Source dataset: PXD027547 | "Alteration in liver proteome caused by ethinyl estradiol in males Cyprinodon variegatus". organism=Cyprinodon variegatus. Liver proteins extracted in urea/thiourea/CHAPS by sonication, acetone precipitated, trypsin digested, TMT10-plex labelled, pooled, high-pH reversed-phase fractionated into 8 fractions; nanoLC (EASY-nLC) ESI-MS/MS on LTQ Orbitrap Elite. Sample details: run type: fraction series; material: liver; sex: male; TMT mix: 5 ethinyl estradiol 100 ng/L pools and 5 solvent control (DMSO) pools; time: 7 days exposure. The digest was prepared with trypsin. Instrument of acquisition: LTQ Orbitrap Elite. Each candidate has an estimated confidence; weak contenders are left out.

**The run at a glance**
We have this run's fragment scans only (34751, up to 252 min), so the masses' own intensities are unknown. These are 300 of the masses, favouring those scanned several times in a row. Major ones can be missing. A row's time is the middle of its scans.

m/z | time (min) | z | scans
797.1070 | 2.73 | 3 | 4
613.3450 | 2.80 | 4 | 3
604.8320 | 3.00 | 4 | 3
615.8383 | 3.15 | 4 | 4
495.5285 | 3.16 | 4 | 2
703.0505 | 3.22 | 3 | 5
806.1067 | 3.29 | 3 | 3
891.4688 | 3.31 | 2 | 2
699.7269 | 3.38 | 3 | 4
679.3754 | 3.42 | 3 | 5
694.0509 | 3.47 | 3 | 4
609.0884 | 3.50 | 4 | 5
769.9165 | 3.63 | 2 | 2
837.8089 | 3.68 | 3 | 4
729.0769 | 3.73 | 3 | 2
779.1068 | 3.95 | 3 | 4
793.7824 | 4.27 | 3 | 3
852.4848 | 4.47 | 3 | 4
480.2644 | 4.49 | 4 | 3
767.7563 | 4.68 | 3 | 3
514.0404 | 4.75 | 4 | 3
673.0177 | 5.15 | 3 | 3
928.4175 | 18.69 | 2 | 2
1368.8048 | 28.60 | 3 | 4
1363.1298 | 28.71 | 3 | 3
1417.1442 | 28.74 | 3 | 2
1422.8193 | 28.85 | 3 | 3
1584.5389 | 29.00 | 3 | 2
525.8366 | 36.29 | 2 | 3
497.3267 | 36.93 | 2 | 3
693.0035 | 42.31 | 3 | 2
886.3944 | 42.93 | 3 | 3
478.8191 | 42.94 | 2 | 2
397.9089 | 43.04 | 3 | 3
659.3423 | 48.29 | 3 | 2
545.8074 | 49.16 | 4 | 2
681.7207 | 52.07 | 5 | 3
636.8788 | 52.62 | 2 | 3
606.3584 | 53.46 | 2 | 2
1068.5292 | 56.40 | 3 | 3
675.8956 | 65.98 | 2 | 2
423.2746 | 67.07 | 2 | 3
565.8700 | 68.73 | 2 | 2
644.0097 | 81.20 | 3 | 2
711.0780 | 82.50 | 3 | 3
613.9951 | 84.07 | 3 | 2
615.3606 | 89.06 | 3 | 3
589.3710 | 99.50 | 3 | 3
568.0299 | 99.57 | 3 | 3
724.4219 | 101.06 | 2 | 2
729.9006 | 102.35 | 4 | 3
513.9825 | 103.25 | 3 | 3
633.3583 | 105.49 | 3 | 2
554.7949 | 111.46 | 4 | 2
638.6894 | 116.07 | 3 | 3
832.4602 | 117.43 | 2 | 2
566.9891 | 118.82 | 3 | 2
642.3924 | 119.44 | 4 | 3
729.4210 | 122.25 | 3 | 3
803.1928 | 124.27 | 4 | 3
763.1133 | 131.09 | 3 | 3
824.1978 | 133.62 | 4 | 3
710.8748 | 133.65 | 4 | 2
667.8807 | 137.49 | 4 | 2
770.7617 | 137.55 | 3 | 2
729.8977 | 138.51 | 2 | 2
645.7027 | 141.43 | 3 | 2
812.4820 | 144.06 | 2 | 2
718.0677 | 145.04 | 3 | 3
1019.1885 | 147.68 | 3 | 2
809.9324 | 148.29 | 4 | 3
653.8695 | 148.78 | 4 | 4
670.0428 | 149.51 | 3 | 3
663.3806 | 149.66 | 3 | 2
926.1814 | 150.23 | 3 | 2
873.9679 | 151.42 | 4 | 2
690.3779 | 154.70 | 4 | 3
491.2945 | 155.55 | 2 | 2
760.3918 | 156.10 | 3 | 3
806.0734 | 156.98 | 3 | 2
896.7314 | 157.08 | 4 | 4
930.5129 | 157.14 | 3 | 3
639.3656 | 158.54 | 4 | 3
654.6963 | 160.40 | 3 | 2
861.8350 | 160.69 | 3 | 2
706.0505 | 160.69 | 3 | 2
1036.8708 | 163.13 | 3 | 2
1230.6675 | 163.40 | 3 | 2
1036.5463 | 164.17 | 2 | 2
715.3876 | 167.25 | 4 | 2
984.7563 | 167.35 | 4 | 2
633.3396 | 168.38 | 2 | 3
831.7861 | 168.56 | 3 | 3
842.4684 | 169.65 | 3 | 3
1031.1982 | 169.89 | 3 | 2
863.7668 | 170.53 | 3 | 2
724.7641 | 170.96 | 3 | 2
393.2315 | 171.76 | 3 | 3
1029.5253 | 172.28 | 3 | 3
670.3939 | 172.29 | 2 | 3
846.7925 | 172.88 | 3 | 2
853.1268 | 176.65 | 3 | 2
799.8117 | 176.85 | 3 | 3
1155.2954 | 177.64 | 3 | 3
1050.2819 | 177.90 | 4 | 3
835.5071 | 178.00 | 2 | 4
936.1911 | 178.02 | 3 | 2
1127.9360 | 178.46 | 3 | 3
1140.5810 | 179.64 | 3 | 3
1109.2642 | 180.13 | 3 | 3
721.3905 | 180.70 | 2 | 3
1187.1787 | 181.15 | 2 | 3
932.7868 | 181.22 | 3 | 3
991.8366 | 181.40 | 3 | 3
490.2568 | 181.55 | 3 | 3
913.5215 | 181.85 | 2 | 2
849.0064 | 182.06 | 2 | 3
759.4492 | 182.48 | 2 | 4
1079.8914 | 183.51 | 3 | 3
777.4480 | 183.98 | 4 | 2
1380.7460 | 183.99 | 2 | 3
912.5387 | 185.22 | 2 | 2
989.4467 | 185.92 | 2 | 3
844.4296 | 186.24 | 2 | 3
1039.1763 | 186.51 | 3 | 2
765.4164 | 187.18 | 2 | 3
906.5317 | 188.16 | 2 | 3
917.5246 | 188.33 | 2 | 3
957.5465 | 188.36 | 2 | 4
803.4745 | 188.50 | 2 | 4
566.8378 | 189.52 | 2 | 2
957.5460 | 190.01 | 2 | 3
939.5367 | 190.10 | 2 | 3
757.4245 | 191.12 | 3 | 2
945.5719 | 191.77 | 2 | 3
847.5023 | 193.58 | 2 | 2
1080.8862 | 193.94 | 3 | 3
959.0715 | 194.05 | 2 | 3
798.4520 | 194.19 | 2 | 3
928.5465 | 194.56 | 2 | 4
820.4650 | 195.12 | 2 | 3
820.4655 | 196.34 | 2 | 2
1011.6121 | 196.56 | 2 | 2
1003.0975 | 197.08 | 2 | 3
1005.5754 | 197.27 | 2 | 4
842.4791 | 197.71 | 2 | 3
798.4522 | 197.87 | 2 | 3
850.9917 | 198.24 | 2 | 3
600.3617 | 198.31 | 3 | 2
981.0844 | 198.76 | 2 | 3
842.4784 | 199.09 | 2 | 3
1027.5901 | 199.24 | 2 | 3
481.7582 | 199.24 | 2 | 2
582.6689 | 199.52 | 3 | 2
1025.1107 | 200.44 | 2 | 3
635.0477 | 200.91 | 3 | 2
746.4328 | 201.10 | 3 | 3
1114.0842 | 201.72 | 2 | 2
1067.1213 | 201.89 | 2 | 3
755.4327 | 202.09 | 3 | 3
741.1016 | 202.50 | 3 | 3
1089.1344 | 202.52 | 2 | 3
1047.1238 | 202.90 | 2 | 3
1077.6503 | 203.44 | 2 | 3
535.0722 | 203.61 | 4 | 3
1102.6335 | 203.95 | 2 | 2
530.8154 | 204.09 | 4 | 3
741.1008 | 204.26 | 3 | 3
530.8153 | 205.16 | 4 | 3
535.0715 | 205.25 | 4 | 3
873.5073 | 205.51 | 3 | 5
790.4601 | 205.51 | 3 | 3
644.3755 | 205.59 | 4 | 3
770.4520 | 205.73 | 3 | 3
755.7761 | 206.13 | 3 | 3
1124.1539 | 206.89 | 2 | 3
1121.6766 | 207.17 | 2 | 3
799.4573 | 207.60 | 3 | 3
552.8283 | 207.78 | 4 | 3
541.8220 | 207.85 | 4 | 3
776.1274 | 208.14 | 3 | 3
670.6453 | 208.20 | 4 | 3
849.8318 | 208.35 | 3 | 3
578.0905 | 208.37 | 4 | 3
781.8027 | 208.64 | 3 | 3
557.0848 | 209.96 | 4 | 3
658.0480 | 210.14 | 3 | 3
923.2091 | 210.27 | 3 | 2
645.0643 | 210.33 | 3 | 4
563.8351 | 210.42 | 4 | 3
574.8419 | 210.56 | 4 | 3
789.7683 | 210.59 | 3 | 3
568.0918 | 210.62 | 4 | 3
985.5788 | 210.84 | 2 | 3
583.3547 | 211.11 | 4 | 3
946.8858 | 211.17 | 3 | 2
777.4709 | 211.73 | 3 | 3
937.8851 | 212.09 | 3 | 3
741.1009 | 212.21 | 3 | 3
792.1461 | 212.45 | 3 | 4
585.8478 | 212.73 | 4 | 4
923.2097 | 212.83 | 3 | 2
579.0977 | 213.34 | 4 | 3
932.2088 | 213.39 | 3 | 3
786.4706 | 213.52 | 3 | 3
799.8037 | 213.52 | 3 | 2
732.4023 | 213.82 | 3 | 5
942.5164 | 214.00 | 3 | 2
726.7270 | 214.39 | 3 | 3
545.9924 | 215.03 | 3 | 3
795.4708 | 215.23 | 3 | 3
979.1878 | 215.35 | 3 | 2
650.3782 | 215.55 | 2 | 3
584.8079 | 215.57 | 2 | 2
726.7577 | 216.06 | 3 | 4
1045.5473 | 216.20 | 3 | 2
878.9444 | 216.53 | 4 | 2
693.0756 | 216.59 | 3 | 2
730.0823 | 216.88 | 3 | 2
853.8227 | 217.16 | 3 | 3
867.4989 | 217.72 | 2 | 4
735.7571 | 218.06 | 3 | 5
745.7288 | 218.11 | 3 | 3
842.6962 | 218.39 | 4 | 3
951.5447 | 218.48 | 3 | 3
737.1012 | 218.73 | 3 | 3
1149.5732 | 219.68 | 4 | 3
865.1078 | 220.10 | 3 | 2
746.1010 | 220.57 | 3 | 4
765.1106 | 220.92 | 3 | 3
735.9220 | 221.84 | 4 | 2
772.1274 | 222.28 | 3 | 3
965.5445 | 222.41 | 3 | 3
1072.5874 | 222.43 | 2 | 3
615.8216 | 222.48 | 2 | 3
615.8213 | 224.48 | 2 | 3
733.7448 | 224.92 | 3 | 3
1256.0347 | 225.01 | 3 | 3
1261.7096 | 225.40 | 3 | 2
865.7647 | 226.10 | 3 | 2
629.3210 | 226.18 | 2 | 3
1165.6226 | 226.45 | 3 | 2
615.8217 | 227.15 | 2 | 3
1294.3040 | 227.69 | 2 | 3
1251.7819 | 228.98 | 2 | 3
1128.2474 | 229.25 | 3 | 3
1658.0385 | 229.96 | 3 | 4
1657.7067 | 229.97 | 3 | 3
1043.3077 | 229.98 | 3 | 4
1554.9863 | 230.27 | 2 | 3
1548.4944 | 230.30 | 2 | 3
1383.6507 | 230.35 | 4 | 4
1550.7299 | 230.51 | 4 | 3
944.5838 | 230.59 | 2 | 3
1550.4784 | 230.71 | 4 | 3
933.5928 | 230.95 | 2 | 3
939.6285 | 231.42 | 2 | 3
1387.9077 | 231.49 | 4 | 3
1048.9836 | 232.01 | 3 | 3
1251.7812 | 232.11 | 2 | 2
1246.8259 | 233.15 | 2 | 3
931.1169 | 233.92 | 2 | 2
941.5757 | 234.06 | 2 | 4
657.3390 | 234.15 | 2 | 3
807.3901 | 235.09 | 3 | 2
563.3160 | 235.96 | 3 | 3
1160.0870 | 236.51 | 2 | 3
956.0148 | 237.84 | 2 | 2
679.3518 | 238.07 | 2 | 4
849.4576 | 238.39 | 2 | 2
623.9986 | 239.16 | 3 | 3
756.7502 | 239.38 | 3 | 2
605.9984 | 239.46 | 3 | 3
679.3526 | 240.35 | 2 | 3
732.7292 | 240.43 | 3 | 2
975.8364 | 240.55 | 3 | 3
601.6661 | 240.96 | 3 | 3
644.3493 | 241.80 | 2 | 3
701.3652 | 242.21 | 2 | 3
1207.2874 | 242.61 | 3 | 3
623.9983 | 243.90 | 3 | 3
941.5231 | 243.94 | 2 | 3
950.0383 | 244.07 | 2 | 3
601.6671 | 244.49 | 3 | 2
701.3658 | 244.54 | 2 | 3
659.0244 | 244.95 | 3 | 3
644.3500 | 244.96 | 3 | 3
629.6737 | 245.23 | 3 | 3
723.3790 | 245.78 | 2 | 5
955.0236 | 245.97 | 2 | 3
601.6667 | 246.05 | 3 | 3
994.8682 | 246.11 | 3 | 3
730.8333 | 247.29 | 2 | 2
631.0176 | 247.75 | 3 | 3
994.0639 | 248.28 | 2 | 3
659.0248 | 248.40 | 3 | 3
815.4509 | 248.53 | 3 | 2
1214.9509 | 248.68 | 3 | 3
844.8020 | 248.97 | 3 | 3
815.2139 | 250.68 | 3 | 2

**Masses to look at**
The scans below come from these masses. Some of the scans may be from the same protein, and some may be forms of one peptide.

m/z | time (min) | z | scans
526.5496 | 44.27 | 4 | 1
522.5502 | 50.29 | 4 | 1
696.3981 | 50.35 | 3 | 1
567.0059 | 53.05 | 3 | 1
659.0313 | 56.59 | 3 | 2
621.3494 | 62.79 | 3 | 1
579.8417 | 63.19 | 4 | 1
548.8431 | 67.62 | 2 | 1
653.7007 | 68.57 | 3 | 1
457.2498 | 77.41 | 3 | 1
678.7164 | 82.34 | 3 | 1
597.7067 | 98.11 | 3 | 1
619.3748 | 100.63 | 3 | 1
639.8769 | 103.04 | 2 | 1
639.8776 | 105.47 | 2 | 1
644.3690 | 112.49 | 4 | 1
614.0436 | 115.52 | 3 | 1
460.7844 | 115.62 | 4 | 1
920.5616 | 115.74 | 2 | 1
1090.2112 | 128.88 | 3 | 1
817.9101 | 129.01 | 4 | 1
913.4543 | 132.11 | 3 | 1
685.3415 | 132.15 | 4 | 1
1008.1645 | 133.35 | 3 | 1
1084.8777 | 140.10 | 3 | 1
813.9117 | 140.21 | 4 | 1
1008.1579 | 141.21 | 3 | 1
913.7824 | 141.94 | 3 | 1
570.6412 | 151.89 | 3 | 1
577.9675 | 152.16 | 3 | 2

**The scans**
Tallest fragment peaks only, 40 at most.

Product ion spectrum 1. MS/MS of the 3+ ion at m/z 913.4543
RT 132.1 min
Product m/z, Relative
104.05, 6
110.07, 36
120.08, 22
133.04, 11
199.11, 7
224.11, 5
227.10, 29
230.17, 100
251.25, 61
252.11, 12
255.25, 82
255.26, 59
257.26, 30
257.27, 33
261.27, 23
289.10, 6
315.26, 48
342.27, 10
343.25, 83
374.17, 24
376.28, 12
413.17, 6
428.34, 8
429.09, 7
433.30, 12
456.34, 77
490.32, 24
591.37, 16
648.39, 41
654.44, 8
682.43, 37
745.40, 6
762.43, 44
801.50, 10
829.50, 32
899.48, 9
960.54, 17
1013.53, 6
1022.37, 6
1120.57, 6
Leading candidate: [+229.1629]-IIPEFMC[+57.0215]QGGDFTNHNGTGGK[+229.1629]
Estimated probability: 99%
Peak labels:
376.28: y1
433.30: y2
490.32: y3
591.37: y4
648.39: y5
762.43: y6
899.48: y7
1013.53: y8
343.25: b1
456.34: b2
682.43: b4
829.50: b5
960.54: b6
1120.57: b7
745.40: y6-17
315.26: a1
428.34: a2
654.44: a4
801.50: a5
199.11: internal PE-28
224.11: internal NH-28
227.10: internal PE
252.11: internal NH
289.10: internal C[+57.0215]Q
374.17: internal PEF
104.05: immonium M
110.07: immonium H
120.08: immonium F
133.04: immonium C(cam)
230.17: tag ion

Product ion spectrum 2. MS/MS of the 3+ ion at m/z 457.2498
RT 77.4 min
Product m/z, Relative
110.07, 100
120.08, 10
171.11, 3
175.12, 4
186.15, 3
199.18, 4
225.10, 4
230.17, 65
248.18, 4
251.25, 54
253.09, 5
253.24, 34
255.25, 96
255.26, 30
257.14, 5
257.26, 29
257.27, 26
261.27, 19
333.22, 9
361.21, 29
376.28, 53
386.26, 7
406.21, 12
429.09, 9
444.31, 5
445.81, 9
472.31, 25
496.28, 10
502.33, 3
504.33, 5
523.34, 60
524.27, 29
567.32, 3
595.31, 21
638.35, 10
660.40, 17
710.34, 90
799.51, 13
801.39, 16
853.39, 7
Leading candidate: [+229.1629]-MYADHFK[+229.1629]
Estimated probability: 99%
Peak labels:
376.28: y1
523.34: y2
660.40: y3
361.21: b1
524.27: b2
595.31: b3
710.34: b4
333.22: a1
496.28: a2
567.32: a3
225.10: internal DH-28
253.09: internal DH
110.07: immonium H
120.08: immonium F
230.17: tag ion

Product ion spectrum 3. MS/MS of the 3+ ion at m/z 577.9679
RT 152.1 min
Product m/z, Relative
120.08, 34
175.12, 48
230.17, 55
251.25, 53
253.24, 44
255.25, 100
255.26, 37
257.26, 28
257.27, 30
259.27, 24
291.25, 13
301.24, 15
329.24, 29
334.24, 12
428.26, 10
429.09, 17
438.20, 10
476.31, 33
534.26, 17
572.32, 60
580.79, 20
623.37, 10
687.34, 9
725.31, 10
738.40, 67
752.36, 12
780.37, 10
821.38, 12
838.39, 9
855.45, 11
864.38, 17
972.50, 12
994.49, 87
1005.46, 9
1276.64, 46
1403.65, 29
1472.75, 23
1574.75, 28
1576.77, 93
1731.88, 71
Leading candidate: [+229.1629]-VFFDITADGSPVGR with a sodium ion in place of a proton (+21.982 Da); the site is not settled
Estimated probability: 90%
Peak labels:
175.12: y1
428.26: y4
572.32: y6
994.49: y10
1403.65: y13
329.24: b1
476.31: b2
623.37: b3
738.40: b4
864.38: y9-17
301.24: a1
1731.88: p
120.08: immonium F
230.17: tag ion

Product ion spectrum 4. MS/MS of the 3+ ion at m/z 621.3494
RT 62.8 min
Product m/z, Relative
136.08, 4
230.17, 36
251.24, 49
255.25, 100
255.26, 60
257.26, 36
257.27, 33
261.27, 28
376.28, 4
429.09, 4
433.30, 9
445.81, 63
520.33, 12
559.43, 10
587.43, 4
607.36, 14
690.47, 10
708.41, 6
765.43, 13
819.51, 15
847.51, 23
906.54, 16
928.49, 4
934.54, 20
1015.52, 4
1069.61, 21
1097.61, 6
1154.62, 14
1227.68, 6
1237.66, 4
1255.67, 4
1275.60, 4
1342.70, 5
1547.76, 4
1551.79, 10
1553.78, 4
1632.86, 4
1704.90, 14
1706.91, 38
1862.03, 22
Leading candidate: [+229.1629]-K[+229.1629]MESYGTSSGK[+229.1629]
Estimated probability: 99%
Peak labels:
376.28: y1
433.30: y2
520.33: y3
607.36: y4
708.41: y5
765.43: y6
928.49: y7
1015.52: y8
1275.60: y10
587.43: b1
847.51: b3
934.54: b4
1097.61: b5
1154.62: b6
1255.67: b7
1342.70: b8
1237.66: b7-18
559.43: a1
690.47: a2
819.51: a3
906.54: a4
1069.61: a5
1227.68: a7
1862.03: p
136.08: immonium Y
230.17: tag ion

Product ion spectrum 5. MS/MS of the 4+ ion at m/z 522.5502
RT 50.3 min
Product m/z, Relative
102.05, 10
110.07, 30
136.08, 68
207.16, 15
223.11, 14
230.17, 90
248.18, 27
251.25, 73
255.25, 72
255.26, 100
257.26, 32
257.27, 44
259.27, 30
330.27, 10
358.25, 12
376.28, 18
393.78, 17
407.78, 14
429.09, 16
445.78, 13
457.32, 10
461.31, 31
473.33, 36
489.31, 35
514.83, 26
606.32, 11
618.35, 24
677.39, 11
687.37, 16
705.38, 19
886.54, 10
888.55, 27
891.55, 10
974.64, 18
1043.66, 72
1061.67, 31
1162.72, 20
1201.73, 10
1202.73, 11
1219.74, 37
Leading candidate: [+229.1629]-KMESYGTSSGK[+229.1629]PK[+229.1629]
Estimated probability: 55%
Also possible: K[+229.1629]MESYGTSSGK[+229.1629]PK[+229.1629], probability 40%
Peak labels (top candidate):
376.28: y1
473.33: y2
974.64: y5
1061.67: y6
1162.72: y7
1219.74: y8
489.31: b2
618.35: b3
705.38: b4
1043.66: y6-18
1201.73: y8-18
687.37: b4-18
330.27: a1
461.31: a2
677.39: a4
102.05: immonium E
136.08: immonium Y
230.17: tag ion
1202.73: y8-18 iso1

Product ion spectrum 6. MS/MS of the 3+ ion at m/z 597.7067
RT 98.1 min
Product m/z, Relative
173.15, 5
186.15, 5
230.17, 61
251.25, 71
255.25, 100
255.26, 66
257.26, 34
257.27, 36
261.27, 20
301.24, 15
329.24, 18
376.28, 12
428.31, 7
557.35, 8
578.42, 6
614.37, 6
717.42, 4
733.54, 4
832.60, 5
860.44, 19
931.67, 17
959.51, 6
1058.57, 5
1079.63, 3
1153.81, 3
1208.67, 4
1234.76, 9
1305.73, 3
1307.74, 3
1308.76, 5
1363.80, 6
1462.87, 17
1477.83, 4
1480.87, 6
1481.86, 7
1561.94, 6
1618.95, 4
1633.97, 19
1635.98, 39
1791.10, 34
Leading candidate: [+229.1629]-VVEGMDVVK[+229.1629]K[+229.1629]
Estimated probability: 99%
Peak labels:
376.28: y1
733.54: y2
832.60: y3
931.67: y4
1234.76: y7
1363.80: y8
1462.87: y9
329.24: b1
428.31: b2
557.35: b3
614.37: b4
860.44: b6
959.51: b7
1058.57: b8
301.24: a1
1791.10: p
230.17: tag ion

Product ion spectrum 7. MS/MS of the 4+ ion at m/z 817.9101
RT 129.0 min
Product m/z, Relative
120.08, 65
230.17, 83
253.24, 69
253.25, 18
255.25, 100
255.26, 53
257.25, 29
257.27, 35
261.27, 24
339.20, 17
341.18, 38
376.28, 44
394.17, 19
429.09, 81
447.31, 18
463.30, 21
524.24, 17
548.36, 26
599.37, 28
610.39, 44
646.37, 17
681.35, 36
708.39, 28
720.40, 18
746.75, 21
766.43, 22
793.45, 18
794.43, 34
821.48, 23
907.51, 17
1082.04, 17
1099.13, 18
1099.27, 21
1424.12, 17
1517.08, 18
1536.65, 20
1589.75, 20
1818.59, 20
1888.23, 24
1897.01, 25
Leading candidate: [+229.1629]-HEGAGILSM[+15.9949]ANAGPNTN[+0.9840]GSQFFIC[+57.0215]TAK[+229.1629]
Estimated probability: 60%
Also possible: [+229.1629]-HEGAGILSM[+15.9949]AN[+0.9840]AGPNTNGSQFFIC[+57.0215]TAK[+229.1629], probability 15%; [+229.1629]-HEGAGILSM[+15.9949]ANAGPN[+0.9840]TNGSQFFIC[+57.0215]TAK[+229.1629], probability 15%; another sequence or form, probability 10%
Peak labels (top candidate):
376.28: y1
447.31: y2
548.36: y3
708.39: y4
821.48: y5
681.35: b5
341.18: b5^2
794.43: b6
907.51: b7
766.43: a6
120.08: immonium F
230.17: tag ion

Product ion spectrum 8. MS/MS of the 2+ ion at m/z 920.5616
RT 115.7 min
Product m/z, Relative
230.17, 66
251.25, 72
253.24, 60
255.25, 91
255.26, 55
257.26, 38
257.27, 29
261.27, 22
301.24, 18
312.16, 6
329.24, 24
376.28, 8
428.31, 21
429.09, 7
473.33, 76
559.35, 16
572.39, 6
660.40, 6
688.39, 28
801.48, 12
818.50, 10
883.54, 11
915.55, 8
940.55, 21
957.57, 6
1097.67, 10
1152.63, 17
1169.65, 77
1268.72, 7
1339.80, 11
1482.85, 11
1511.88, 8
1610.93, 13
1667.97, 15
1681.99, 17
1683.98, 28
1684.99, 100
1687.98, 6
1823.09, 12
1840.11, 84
Leading candidate: [+229.1629]-VVMELRPDVVPK[+229.1629]
Estimated probability: 99%
Peak labels:
376.28: y1
473.33: y2
572.39: y3
883.54: y6
1511.88: y11
329.24: b1
428.31: b2
559.35: b3
688.39: b4
801.48: b5
957.57: b6
1169.65: b8
1268.72: b9
940.55: b6-17
1152.63: b8-17
301.24: a1
660.40: a4
1840.11: p
312.16: internal PDV
230.17: tag ion

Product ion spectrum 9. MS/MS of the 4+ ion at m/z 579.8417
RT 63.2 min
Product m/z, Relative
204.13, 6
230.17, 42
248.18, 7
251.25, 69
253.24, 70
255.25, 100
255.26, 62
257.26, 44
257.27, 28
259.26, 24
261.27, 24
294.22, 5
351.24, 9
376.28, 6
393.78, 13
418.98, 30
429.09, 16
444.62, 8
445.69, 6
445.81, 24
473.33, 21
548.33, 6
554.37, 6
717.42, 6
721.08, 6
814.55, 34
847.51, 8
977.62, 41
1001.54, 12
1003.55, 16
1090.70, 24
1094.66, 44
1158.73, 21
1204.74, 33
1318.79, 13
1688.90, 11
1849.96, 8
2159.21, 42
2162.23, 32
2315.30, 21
Leading candidate: [+229.1629]-K[+229.1629]MESYGTSSGK[+229.1629]PK[+229.1629]
Estimated probability: 90%
Peak labels:
376.28: y1
473.33: y2
294.22: b1^2
847.51: b3
230.17: tag ion

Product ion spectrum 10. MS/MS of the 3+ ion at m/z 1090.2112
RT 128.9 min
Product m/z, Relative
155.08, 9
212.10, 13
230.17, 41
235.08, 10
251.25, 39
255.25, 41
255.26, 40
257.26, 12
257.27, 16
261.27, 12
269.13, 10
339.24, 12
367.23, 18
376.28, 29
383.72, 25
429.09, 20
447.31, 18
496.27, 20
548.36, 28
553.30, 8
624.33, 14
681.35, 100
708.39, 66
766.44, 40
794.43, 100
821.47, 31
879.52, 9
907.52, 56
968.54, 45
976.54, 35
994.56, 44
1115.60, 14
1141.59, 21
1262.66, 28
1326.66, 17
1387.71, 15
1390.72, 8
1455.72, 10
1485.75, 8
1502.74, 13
Leading candidate: [+229.1629]-HEGAGILSM[+15.9949]ANAGPNTN[+0.9840]GSQFFIC[+57.0215]TAK[+229.1629]
Estimated probability: 85%
Also possible: another sequence or form, probability 15%
Peak labels:
376.28: y1
447.31: y2
548.36: y3
708.39: y4
821.47: y5
968.54: y6
1115.60: y7
1387.71: y10
1502.74: y11
367.23: b1
496.27: b2
553.30: b3
624.33: b4
681.35: b5
794.43: b6
907.52: b7
994.56: b8
1141.59: b9
1326.66: b11
976.54: b8-18
1262.66: b11-64
1390.72: b13-64
339.24: a1
766.44: a6
879.52: a7
155.08: internal GP
212.10: internal PN
235.08: internal SM[+15.9949]
269.13: internal GPN
230.17: tag ion

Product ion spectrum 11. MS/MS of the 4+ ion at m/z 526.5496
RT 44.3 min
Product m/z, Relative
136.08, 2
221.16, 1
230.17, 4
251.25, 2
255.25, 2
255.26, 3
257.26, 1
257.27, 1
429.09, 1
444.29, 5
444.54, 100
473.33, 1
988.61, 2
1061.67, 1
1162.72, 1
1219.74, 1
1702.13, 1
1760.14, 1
Leading candidate: [+229.1629]-KM[+15.9949]ESYGTSSGK[+229.1629]PK[+229.1629]
Estimated probability: 45%
Also possible: K[+229.1629]M[+15.9949]ESYGTSSGK[+229.1629]PK[+229.1629], probability 45%
Peak labels (top candidate):
473.33: y2
1061.67: y6
1162.72: y7
1219.74: y8
136.08: immonium Y
230.17: tag ion

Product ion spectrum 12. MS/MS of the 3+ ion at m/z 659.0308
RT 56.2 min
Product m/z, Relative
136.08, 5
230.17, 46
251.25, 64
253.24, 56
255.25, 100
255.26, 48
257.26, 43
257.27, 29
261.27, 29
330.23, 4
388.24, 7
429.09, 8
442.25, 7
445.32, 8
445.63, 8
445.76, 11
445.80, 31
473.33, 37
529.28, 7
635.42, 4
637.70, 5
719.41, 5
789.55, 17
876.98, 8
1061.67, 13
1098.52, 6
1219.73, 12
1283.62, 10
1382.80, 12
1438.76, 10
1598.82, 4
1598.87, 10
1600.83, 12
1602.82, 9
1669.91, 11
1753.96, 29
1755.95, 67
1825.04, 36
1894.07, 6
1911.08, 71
Leading candidate: [+229.1629]-M[+15.9949]ESYGTSSGK[+229.1629]PK[+229.1629]
Estimated probability: 90%
Peak labels:
473.33: y2
1061.67: y6
1219.73: y8
1382.80: y9
1598.87: y11
442.25: b2-64
529.28: b3-64
1438.76: b10-64
637.70: p-64^3
136.08: immonium Y
230.17: tag ion

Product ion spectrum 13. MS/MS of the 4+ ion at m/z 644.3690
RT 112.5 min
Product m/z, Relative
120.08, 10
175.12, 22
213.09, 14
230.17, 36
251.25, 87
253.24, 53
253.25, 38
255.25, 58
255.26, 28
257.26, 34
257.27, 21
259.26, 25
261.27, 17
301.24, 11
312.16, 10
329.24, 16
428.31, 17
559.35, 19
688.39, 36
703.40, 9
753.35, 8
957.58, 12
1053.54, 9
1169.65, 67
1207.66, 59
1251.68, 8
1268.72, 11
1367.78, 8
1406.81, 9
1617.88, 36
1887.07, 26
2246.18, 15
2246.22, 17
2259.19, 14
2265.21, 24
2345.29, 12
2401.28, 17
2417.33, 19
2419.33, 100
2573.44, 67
Relative to scan 8, this peptide measures about 734.34 Da heavier. The peaks in common include that scan's b1, b2, b3, b4, b6, b8 and b9. Shifted by that mass: scan 8's y2 to 1207.66 (y8 here), y6 to 1617.88 (y12 here), y11 to 2246.22 (y17 here).
Leading candidate: [+229.1629]-VVMELRPDVVPK[+229.1629]TSENFR
Estimated probability: 99%
Peak labels:
175.12: y1
753.35: y6
1207.66: y8
703.40: y10^2
1617.88: y12
1887.07: y14
2246.22: y17
329.24: b1
428.31: b2
559.35: b3
688.39: b4
957.58: b6
1169.65: b8
1268.72: b9
1367.78: b10
301.24: a1
312.16: internal PDV
120.08: immonium F
230.17: tag ion

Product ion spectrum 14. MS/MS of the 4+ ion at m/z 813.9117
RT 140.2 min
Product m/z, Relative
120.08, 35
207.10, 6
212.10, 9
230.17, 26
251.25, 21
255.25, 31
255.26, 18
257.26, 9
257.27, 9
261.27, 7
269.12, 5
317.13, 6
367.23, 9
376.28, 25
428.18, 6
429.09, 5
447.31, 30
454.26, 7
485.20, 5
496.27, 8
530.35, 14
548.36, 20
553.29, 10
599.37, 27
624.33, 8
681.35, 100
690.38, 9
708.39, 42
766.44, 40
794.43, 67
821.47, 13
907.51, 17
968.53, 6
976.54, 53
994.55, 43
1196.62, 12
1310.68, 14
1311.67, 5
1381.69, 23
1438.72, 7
Against scan 10, the neutral mass is about 15.99 Da lighter. Recurring here: scan 10's b7, b8, y1, y2, y3, y4, y5 and y6. Shifted by that mass: scan 10's b11 to 1310.68.
Leading candidate: [+229.1629]-HEGAGILSMANAGPNTN[+0.9840]GSQFFIC[+57.0215]TAK[+229.1629]
Estimated probability: 70%
Also possible: [+229.1629]-HEGAGILSMANAGPN[+0.9840]TNGSQFFIC[+57.0215]TAK[+229.1629], probability 15%; another sequence or form, probability 15%
Peak labels (top candidate):
376.28: y1
447.31: y2
548.36: y3
708.39: y4
821.47: y5
968.53: y6
367.23: b1
496.27: b2
553.29: b3
624.33: b4
681.35: b5
794.43: b6
907.51: b7
454.26: b7^2
994.55: b8
1196.62: b10
1310.68: b11
1381.69: b12
1438.72: b13
530.35: y3-18
690.38: y4-18
976.54: b8-18
766.44: a6
212.10: internal PN
269.12: internal GPN
317.13: internal MAN
428.18: internal PNTN[+0.9840]
485.20: internal PNTN[+0.9840]G
120.08: immonium F
230.17: tag ion

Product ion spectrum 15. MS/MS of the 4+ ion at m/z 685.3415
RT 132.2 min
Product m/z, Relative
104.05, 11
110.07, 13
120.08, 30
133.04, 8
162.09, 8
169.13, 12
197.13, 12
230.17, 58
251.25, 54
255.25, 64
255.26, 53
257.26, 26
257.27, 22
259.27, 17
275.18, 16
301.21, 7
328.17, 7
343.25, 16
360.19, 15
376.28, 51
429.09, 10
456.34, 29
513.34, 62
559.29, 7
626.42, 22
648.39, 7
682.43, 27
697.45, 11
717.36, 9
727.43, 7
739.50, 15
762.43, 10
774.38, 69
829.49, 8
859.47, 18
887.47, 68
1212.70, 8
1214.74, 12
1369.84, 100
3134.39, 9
The same neutral mass as scan 1, in a different charge state and at about the same time. Recurring here: scan 1's b1, b2, b4, b5, y1, y5 and y6.
Leading candidate: [+229.1629]-IIPEFMC[+57.0215]QGGDFTNHNGTGGK[+229.1629]
Estimated probability: 90%
Peak labels:
376.28: y1
648.39: y5
762.43: y6
717.36: y12^2
343.25: b1
456.34: b2
682.43: b4
829.49: b5
104.05: immonium M
110.07: immonium H
120.08: immonium F
133.04: immonium C(cam)
230.17: tag ion

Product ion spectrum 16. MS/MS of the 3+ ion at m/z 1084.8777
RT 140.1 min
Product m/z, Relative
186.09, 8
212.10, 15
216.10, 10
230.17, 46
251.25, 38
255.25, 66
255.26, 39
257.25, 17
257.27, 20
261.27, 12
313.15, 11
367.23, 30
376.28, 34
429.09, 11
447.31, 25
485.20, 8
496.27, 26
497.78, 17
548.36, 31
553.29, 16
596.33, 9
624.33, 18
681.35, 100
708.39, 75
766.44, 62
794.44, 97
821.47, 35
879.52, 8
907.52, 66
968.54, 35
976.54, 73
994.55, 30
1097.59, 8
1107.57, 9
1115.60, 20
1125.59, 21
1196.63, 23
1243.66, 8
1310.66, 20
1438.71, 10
Against scan 10, this peptide measures about 16.00 Da lighter. Recurring here: that scan's b8, y1, y2, y3, y4, y5, y6 and y7. Moved by the same mass: scan 10's b9 to 1125.59, b11 to 1310.66.
Leading candidate: [+229.1629]-HEGAGILSMANAGPNTN[+0.9840]GSQFFIC[+57.0215]TAK[+229.1629]
Estimated probability: 70%
Also possible: [+229.1629]-HEGAGILSMANAGPN[+0.9840]TNGSQFFIC[+57.0215]TAK[+229.1629], probability 15%; another sequence or form, probability 15%
Peak labels (top candidate):
376.28: y1
447.31: y2
548.36: y3
708.39: y4
821.47: y5
968.54: y6
1115.60: y7
1243.66: y8
367.23: b1
496.27: b2
553.29: b3
624.33: b4
681.35: b5
794.44: b6
907.52: b7
994.55: b8
497.78: b8^2
1125.59: b9
1196.63: b10
1310.66: b11
976.54: b8-18
1107.57: b9-18
596.33: a4
766.44: a6
879.52: a7
186.09: internal AN
212.10: internal PN
216.10: internal NT
313.15: internal PNT
485.20: internal PNTN[+0.9840]G
230.17: tag ion

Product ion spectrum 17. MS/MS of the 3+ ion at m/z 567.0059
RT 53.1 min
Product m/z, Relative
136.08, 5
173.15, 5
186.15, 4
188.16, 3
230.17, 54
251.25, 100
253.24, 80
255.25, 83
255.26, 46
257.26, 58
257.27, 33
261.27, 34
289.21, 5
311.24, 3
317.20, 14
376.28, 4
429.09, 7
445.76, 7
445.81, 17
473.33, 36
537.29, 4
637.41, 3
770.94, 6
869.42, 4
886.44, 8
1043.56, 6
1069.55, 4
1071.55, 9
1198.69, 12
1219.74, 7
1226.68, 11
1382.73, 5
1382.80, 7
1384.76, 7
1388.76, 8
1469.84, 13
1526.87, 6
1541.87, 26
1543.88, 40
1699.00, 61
Against scan 12, the neutral mass is about 276.07 Da lighter. The peaks in common include that scan's y2, y8 and y9.
Leading candidate: [+229.1629]-SYGTSSGK[+229.1629]PK[+229.1629]
Estimated probability: 90%
Peak labels:
376.28: y1
473.33: y2
1219.74: y8
1382.80: y9
317.20: b1
537.29: b3
869.42: b7
1226.68: b8
289.21: a1
1198.69: a8
1699.00: p
136.08: immonium Y
230.17: tag ion

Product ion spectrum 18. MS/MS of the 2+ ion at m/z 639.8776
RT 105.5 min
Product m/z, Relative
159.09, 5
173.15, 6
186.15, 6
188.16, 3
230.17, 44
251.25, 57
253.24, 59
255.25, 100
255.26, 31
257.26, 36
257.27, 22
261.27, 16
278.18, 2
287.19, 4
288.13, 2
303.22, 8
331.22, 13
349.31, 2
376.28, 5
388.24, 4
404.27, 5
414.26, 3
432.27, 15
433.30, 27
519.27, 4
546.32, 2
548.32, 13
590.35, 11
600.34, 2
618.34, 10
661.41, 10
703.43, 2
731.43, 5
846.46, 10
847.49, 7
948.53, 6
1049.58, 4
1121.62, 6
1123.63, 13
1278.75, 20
Leading candidate: [+229.1629]-TTWLDGK[+229.1629]
Estimated probability: 99%
Peak labels:
376.28: y1
433.30: y2
548.32: y3
661.41: y4
847.49: y5
948.53: y6
331.22: b1
432.27: b2
618.34: b3
731.43: b4
846.46: b5
414.26: b2-18
600.34: b3-18
303.22: a1
404.27: a2
590.35: a3
703.43: a4
1278.75: p
159.09: immonium W
230.17: tag ion

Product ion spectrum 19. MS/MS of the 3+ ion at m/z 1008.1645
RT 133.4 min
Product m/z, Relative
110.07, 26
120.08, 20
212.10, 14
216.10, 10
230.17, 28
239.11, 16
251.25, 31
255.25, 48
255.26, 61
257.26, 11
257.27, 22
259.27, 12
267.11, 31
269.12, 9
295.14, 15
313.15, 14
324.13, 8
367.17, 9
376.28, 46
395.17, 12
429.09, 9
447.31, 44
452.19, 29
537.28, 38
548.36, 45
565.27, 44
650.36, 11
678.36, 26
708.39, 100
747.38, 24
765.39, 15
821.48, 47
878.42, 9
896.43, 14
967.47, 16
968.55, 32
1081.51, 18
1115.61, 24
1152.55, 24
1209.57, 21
Compared with scan 10, this peptide measures about 246.14 Da lighter. Shared peaks include that scan's y1, y2, y3, y4, y5, y6 and y7.
Leading candidate: HEGAGILSMANAGPNTNGSQFFIC[+57.0215]TAK[+229.1629]
Estimated probability: 99%
Peak labels:
376.28: y1
447.31: y2
548.36: y3
708.39: y4
821.48: y5
968.55: y6
1115.61: y7
267.11: b2
324.13: b3
395.17: b4
452.19: b5
565.27: b6
678.36: b7
765.39: b8
896.43: b9
967.47: b10
1081.51: b11
1152.55: b12
1209.57: b13
747.38: b8-18
878.42: b9-18
239.11: a2
367.17: a4
537.28: a6
650.36: a7
212.10: internal PN
216.10: internal NT
269.12: internal GPN
295.14: internal FF
313.15: internal PNT
110.07: immonium H
120.08: immonium F
230.17: tag ion

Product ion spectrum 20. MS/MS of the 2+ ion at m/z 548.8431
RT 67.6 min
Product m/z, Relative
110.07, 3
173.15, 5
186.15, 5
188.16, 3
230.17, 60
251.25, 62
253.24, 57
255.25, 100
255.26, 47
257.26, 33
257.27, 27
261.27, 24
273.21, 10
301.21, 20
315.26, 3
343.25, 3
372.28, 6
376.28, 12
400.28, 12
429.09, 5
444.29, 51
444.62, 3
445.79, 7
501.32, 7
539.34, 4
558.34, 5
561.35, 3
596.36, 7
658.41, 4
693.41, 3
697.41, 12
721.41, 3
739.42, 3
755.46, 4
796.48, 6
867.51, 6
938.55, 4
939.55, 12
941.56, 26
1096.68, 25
Leading candidate: not identified

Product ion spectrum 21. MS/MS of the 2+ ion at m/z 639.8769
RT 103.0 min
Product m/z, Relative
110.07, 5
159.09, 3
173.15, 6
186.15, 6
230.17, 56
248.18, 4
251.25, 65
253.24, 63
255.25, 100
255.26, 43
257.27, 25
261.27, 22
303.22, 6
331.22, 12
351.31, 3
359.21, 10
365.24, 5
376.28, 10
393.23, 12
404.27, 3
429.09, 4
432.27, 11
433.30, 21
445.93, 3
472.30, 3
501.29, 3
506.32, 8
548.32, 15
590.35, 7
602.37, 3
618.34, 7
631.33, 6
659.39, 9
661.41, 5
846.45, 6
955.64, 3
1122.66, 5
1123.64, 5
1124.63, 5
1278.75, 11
The same precursor as scan 18, but 2 min earlier. Recurring here: scan 18's b1, b2, b3, b5, y1, y2, y3 and y4.
Leading candidate: [+229.1629]-TTWLDGK[+229.1629]
Estimated probability: 99%
Peak labels:
376.28: y1
433.30: y2
548.32: y3
661.41: y4
331.22: b1
432.27: b2
618.34: b3
846.45: b5
303.22: a1
404.27: a2
590.35: a3
1278.75: p
159.09: immonium W
230.17: tag ion

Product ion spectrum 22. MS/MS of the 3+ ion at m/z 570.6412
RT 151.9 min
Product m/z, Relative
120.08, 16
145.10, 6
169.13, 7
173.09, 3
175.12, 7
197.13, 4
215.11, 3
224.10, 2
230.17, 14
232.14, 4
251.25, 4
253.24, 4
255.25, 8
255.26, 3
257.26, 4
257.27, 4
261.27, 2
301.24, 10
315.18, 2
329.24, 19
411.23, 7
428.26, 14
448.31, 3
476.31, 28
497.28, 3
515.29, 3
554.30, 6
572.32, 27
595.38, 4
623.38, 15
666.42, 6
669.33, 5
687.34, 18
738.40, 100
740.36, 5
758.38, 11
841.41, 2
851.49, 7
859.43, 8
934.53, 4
Against scan 3, this peptide measures about 21.98 Da lighter. Shared peaks include that scan's b1, b2, b3, b4, y1, y4 and y6.
Leading candidate: [+229.1629]-VFFDITADGSPVGR
Estimated probability: 99%
Peak labels:
175.12: y1
232.14: y2
428.26: y4
515.29: y5
572.32: y6
687.34: y7
758.38: y8
859.43: y9
329.24: b1
476.31: b2
623.38: b3
738.40: b4
851.49: b5
215.11: y2-17
411.23: y4-17
497.28: y5-18
554.30: y6-18
669.33: y7-18
740.36: y8-18
841.41: y9-18
934.53: b6-18
301.24: a1
448.31: a2
595.38: a3
145.10: internal TA-28
169.13: internal PV-28
173.09: internal TA
197.13: internal PV
120.08: immonium F
230.17: tag ion

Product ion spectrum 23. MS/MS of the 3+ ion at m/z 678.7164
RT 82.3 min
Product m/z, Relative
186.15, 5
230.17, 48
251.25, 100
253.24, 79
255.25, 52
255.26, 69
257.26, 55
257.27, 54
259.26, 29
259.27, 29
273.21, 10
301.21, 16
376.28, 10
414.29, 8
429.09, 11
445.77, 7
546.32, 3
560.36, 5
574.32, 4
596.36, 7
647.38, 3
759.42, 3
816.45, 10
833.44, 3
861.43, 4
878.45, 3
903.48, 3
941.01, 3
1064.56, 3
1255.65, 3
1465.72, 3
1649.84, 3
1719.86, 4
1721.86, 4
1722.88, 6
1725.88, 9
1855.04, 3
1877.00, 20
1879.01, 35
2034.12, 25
Leading candidate: [+229.1629]-ALC[+57.0215]TGEK[+229.1629]GYGYK[+229.1629]
Estimated probability: 90%
Peak labels:
376.28: y1
596.36: y3
759.42: y4
816.45: y5
301.21: b1
414.29: b2
574.32: b3
861.43: b6
273.21: a1
546.32: a3
833.44: a6
2034.12: p
230.17: tag ion

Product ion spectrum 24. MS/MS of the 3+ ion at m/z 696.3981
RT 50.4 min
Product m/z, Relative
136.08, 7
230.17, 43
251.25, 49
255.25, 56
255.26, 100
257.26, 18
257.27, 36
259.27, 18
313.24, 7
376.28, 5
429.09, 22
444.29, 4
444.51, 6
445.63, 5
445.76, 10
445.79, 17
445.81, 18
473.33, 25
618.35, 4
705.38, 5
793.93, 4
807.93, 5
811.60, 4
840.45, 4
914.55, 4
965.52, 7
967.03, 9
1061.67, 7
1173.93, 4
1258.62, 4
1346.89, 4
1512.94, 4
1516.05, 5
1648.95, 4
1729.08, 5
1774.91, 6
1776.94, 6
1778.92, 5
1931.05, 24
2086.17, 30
Compared with scan 9, this peptide measures about 229.17 Da lighter. Recurring here: that scan's y1 and y2. Moved by the same mass: that scan's b3 to 618.35.
Leading candidate: K[+229.1629]MESYGTSSGK[+229.1629]PK[+229.1629]
Estimated probability: 75%
Also possible: [+229.1629]-KMESYGTSSGK[+229.1629]PK[+229.1629], probability 15%
Peak labels (top candidate):
376.28: y1
473.33: y2
1061.67: y6
618.35: b3
705.38: b4
807.93: b11^2
136.08: immonium Y
230.17: tag ion

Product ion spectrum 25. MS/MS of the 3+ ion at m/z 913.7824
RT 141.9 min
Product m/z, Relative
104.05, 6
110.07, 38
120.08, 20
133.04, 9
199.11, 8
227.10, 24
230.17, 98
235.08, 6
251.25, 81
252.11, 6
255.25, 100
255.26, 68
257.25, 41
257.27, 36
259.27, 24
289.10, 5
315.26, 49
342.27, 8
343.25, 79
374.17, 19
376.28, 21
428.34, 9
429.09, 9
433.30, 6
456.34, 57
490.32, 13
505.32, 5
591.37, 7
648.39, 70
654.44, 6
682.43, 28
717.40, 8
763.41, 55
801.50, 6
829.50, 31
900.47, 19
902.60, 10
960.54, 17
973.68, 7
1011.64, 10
Compared with scan 1, the neutral mass is about 0.98 Da heavier. The peaks in common include scan 1's b4, b5, b6, y1, y2, y3, y4 and y5. Moved by the same mass: that scan's y6 to 763.41, y7 to 900.47.
Leading candidate: [+229.1629]-IIPEFMC[+57.0215]QGGDFTNHN[+0.9840]GTGGK[+229.1629]
Estimated probability: 90%
Peak labels:
376.28: y1
433.30: y2
490.32: y3
591.37: y4
648.39: y5
763.41: y6
900.47: y7
343.25: b1
456.34: b2
682.43: b4
829.50: b5
960.54: b6
315.26: a1
428.34: a2
654.44: a4
801.50: a5
199.11: internal PE-28
227.10: internal PE
252.11: internal NH
289.10: internal C[+57.0215]Q
374.17: internal PEF
104.05: immonium M
110.07: immonium H
120.08: immonium F
133.04: immonium C(cam)
230.17: tag ion

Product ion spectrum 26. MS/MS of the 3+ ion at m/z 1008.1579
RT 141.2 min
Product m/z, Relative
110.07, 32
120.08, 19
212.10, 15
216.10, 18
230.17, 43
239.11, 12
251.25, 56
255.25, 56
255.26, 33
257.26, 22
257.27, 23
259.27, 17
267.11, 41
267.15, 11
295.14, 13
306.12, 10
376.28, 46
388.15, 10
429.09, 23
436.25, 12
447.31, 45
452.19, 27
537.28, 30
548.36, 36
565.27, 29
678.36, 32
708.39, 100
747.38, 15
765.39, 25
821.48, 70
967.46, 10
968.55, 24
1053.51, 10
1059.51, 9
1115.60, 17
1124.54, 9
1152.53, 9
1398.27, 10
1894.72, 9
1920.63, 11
The same precursor as scan 19, but 8 min later. The peaks in common include that scan's b12, y1, y2, y3, y4, y5, y6 and y7.
Leading candidate: HEGAGILSMANAGPNTNGSQFFIC[+57.0215]TAK[+229.1629]
Estimated probability: 90%
Peak labels:
376.28: y1
447.31: y2
548.36: y3
708.39: y4
821.48: y5
968.55: y6
1115.60: y7
267.11: b2
452.19: b5
565.27: b6
678.36: b7
765.39: b8
967.46: b10
1152.53: b12
306.12: b3-18
747.38: b8-18
239.11: a2
537.28: a6
212.10: internal PN
216.10: internal NT
267.15: internal FF-28
295.14: internal FF
110.07: immonium H
120.08: immonium F
230.17: tag ion

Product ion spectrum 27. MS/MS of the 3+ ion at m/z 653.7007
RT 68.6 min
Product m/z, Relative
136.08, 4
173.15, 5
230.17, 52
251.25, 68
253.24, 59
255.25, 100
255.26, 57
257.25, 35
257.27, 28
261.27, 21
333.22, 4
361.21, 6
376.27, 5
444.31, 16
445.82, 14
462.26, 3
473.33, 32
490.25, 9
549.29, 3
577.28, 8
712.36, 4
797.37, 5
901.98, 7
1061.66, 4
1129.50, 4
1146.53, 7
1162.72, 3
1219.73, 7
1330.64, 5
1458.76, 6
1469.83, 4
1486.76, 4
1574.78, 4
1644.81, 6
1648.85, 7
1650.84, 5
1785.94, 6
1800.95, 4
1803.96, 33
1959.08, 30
Compared with scan 12, this peptide measures about 15.99 Da lighter. Recurring here: scan 12's y2, y6 and y8.
Leading candidate: [+229.1629]-MESYGTSSGK[+229.1629]PK[+229.1629]
Estimated probability: 99%
Peak labels:
376.27: y1
473.33: y2
444.31: y4^2
1061.66: y6
1162.72: y7
1219.73: y8
1469.83: y10
361.21: b1
490.25: b2
577.28: b3
797.37: b5
1129.50: b9
1486.76: b10
333.22: a1
462.26: a2
549.29: a3
1458.76: a10
1959.08: p
136.08: immonium Y
230.17: tag ion

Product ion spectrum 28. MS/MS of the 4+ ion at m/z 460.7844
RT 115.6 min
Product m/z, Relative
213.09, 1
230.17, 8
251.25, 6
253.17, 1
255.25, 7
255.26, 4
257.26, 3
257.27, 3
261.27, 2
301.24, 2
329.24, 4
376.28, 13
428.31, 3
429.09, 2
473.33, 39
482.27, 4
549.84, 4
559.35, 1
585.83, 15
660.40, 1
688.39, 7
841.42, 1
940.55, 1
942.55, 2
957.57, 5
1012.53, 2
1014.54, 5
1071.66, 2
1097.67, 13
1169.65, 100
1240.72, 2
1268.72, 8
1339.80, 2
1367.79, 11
Same neutral mass as scan 8, at another charge and at about the same time. The peaks in common include scan 8's b2, b3, b4, b6, b8, b9, y1 and y2.
Leading candidate: [+229.1629]-VVMELRPDVVPK[+229.1629]
Estimated probability: 99%
Peak labels:
376.28: y1
473.33: y2
329.24: b1
428.31: b2
559.35: b3
688.39: b4
957.57: b6
1169.65: b8
1268.72: b9
1367.79: b10
940.55: b6-17
301.24: a1
660.40: a4
1240.72: a9
1339.80: a10
213.09: internal PD
482.27: internal LRPD
230.17: tag ion

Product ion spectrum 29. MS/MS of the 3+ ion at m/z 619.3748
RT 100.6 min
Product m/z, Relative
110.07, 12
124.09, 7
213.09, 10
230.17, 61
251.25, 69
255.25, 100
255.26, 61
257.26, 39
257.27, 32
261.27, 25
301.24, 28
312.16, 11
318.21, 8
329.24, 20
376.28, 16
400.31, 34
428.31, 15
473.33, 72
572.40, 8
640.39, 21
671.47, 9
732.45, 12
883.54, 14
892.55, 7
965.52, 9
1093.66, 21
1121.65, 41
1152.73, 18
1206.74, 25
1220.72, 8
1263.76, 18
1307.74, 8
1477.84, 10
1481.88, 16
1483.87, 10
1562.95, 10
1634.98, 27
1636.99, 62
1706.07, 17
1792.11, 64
Compared with scan 8, the neutral mass is about 15.99 Da heavier. The peaks in common include scan 8's b1, b2, y1, y2, y3 and y6.
Leading candidate: [+229.1629]-VVM[+15.9949]ELRPDVVPK[+229.1629]
Estimated probability: 99%
Peak labels:
376.28: y1
473.33: y2
572.40: y3
671.47: y4
883.54: y6
1152.73: y8
329.24: b1
428.31: b2
1263.76: y9-18
640.39: b4-64
1121.65: b8-64
1220.72: b9-64
301.24: a1
400.31: a2
312.16: internal PDV
230.17: tag ion

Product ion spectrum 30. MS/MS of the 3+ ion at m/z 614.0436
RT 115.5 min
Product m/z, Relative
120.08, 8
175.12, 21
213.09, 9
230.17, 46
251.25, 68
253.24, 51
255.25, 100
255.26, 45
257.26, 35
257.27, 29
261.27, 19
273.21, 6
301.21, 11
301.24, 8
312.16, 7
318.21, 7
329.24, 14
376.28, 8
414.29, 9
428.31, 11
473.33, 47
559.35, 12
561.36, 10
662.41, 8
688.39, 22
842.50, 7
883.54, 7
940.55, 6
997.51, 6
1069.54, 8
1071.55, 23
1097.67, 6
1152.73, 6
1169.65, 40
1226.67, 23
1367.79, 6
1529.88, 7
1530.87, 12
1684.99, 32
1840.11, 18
Same neutral mass as scan 8, at another charge and at about the same time. Recurring here: scan 8's b1, b2, b3, b4, b8, y1, y2 and y6.
Leading candidate: [+229.1629]-VVMELRPDVVPK[+229.1629]
Estimated probability: 99%
Peak labels:
376.28: y1
473.33: y2
883.54: y6
1152.73: y8
329.24: b1
428.31: b2
559.35: b3
688.39: b4
1169.65: b8
1367.79: b10
940.55: b6-17
301.24: a1
1840.11: p
312.16: internal PDV
230.17: tag ion

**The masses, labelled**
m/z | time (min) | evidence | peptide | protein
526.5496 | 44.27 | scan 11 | [+229.1629]-KM[+15.9949]ESYGTSSGK[+229.1629]PK[+229.1629] (site uncertain) | Peptidyl-prolyl cis-trans isomerase (A0A3Q2CMC8)
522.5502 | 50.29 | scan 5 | [+229.1629]-KMESYGTSSGK[+229.1629]PK[+229.1629] (site uncertain) | Peptidyl-prolyl cis-trans isomerase (A0A3Q2CMC8)
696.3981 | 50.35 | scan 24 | K[+229.1629]MESYGTSSGK[+229.1629]PK[+229.1629] (site uncertain) | Peptidyl-prolyl cis-trans isomerase (A0A3Q2CMC8)
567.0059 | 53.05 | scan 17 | [+229.1629]-SYGTSSGK[+229.1629]PK[+229.1629] | Peptidyl-prolyl cis-trans isomerase (A0A3Q2CMC8)
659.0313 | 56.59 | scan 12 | [+229.1629]-M[+15.9949]ESYGTSSGK[+229.1629]PK[+229.1629] | Peptidyl-prolyl cis-trans isomerase (A0A3Q2CMC8)
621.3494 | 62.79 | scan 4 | [+229.1629]-K[+229.1629]MESYGTSSGK[+229.1629] | Peptidyl-prolyl cis-trans isomerase (A0A3Q2CMC8)
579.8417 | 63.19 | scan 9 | [+229.1629]-K[+229.1629]MESYGTSSGK[+229.1629]PK[+229.1629] | Peptidyl-prolyl cis-trans isomerase (A0A3Q2CMC8)
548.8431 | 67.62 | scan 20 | not assigned | -
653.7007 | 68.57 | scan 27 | [+229.1629]-MESYGTSSGK[+229.1629]PK[+229.1629] | Peptidyl-prolyl cis-trans isomerase (A0A3Q2CMC8)
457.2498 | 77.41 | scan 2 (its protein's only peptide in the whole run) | [+229.1629]-MYADHFK[+229.1629] | Flavin-containing monooxygenase (A0A3Q2D7L2) (rests on one peptide)
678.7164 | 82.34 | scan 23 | [+229.1629]-ALC[+57.0215]TGEK[+229.1629]GYGYK[+229.1629] | Peptidyl-prolyl cis-trans isomerase (A0A3Q2CMC8)
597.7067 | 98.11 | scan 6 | [+229.1629]-VVEGMDVVK[+229.1629]K[+229.1629] | Peptidyl-prolyl cis-trans isomerase (A0A3Q2CMC8)
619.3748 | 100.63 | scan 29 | [+229.1629]-VVM[+15.9949]ELRPDVVPK[+229.1629] | Peptidyl-prolyl cis-trans isomerase (A0A3Q2CMC8)
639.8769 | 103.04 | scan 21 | [+229.1629]-TTWLDGK[+229.1629] | Peptidyl-prolyl cis-trans isomerase (A0A3Q2CMC8)
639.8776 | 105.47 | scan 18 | [+229.1629]-TTWLDGK[+229.1629] | Peptidyl-prolyl cis-trans isomerase (A0A3Q2CMC8)
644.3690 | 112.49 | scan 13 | [+229.1629]-VVMELRPDVVPK[+229.1629]TSENFR | Peptidyl-prolyl cis-trans isomerase (A0A3Q2CMC8)
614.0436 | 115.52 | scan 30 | [+229.1629]-VVMELRPDVVPK[+229.1629] | Peptidyl-prolyl cis-trans isomerase (A0A3Q2CMC8)
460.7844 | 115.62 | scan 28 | [+229.1629]-VVMELRPDVVPK[+229.1629] | Peptidyl-prolyl cis-trans isomerase (A0A3Q2CMC8)
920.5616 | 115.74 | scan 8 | [+229.1629]-VVMELRPDVVPK[+229.1629] | Peptidyl-prolyl cis-trans isomerase (A0A3Q2CMC8)
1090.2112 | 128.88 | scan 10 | [+229.1629]-HEGAGILSM[+15.9949]ANAGPNTN[+0.9840]GSQFFIC[+57.0215]TAK[+229.1629] | Peptidyl-prolyl cis-trans isomerase (A0A3Q2CMC8)
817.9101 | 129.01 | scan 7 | [+229.1629]-HEGAGILSM[+15.9949]ANAGPNTN[+0.9840]GSQFFIC[+57.0215]TAK[+229.1629] (uncertain) | Peptidyl-prolyl cis-trans isomerase (A0A3Q2CMC8)
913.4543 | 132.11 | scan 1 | [+229.1629]-IIPEFMC[+57.0215]QGGDFTNHNGTGGK[+229.1629] | Peptidyl-prolyl cis-trans isomerase (A0A3Q2CMC8)
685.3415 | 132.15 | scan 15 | [+229.1629]-IIPEFMC[+57.0215]QGGDFTNHNGTGGK[+229.1629] | Peptidyl-prolyl cis-trans isomerase (A0A3Q2CMC8)
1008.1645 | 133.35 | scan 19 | HEGAGILSMANAGPNTNGSQFFIC[+57.0215]TAK[+229.1629] | Peptidyl-prolyl cis-trans isomerase (A0A3Q2CMC8)
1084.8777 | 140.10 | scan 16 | [+229.1629]-HEGAGILSMANAGPNTN[+0.9840]GSQFFIC[+57.0215]TAK[+229.1629] (uncertain) | Peptidyl-prolyl cis-trans isomerase (A0A3Q2CMC8)
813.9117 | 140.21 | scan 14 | [+229.1629]-HEGAGILSMANAGPNTN[+0.9840]GSQFFIC[+57.0215]TAK[+229.1629] (uncertain) | Peptidyl-prolyl cis-trans isomerase (A0A3Q2CMC8)
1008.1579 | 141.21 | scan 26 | HEGAGILSMANAGPNTNGSQFFIC[+57.0215]TAK[+229.1629] | Peptidyl-prolyl cis-trans isomerase (A0A3Q2CMC8)
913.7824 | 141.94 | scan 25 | [+229.1629]-IIPEFMC[+57.0215]QGGDFTNHN[+0.9840]GTGGK[+229.1629] | Peptidyl-prolyl cis-trans isomerase (A0A3Q2CMC8)
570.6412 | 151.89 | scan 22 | [+229.1629]-VFFDITADGSPVGR | Peptidyl-prolyl cis-trans isomerase (A0A3Q2CMC8)
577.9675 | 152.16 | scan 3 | [+229.1629]-VFFDITADGSPVGR + a sodium ion in place of a proton (+21.982 Da) (site open) | Peptidyl-prolyl cis-trans isomerase (A0A3Q2CMC8)

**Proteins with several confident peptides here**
- Scans 1, 3, 4, 5, 6, 7, 8, 9, 10, 11, 12, 13, 14, 15, 16, 17, 18, 19, 21, 22, 23, 24, 25, 26, 27, 28, 29 and 30: 12 peptides of Peptidyl-prolyl cis-trans isomerase (A0A3Q2CMC8). These scans cover residues 6-49, 56-76, 92-125 and 132-153 of its 164 residues.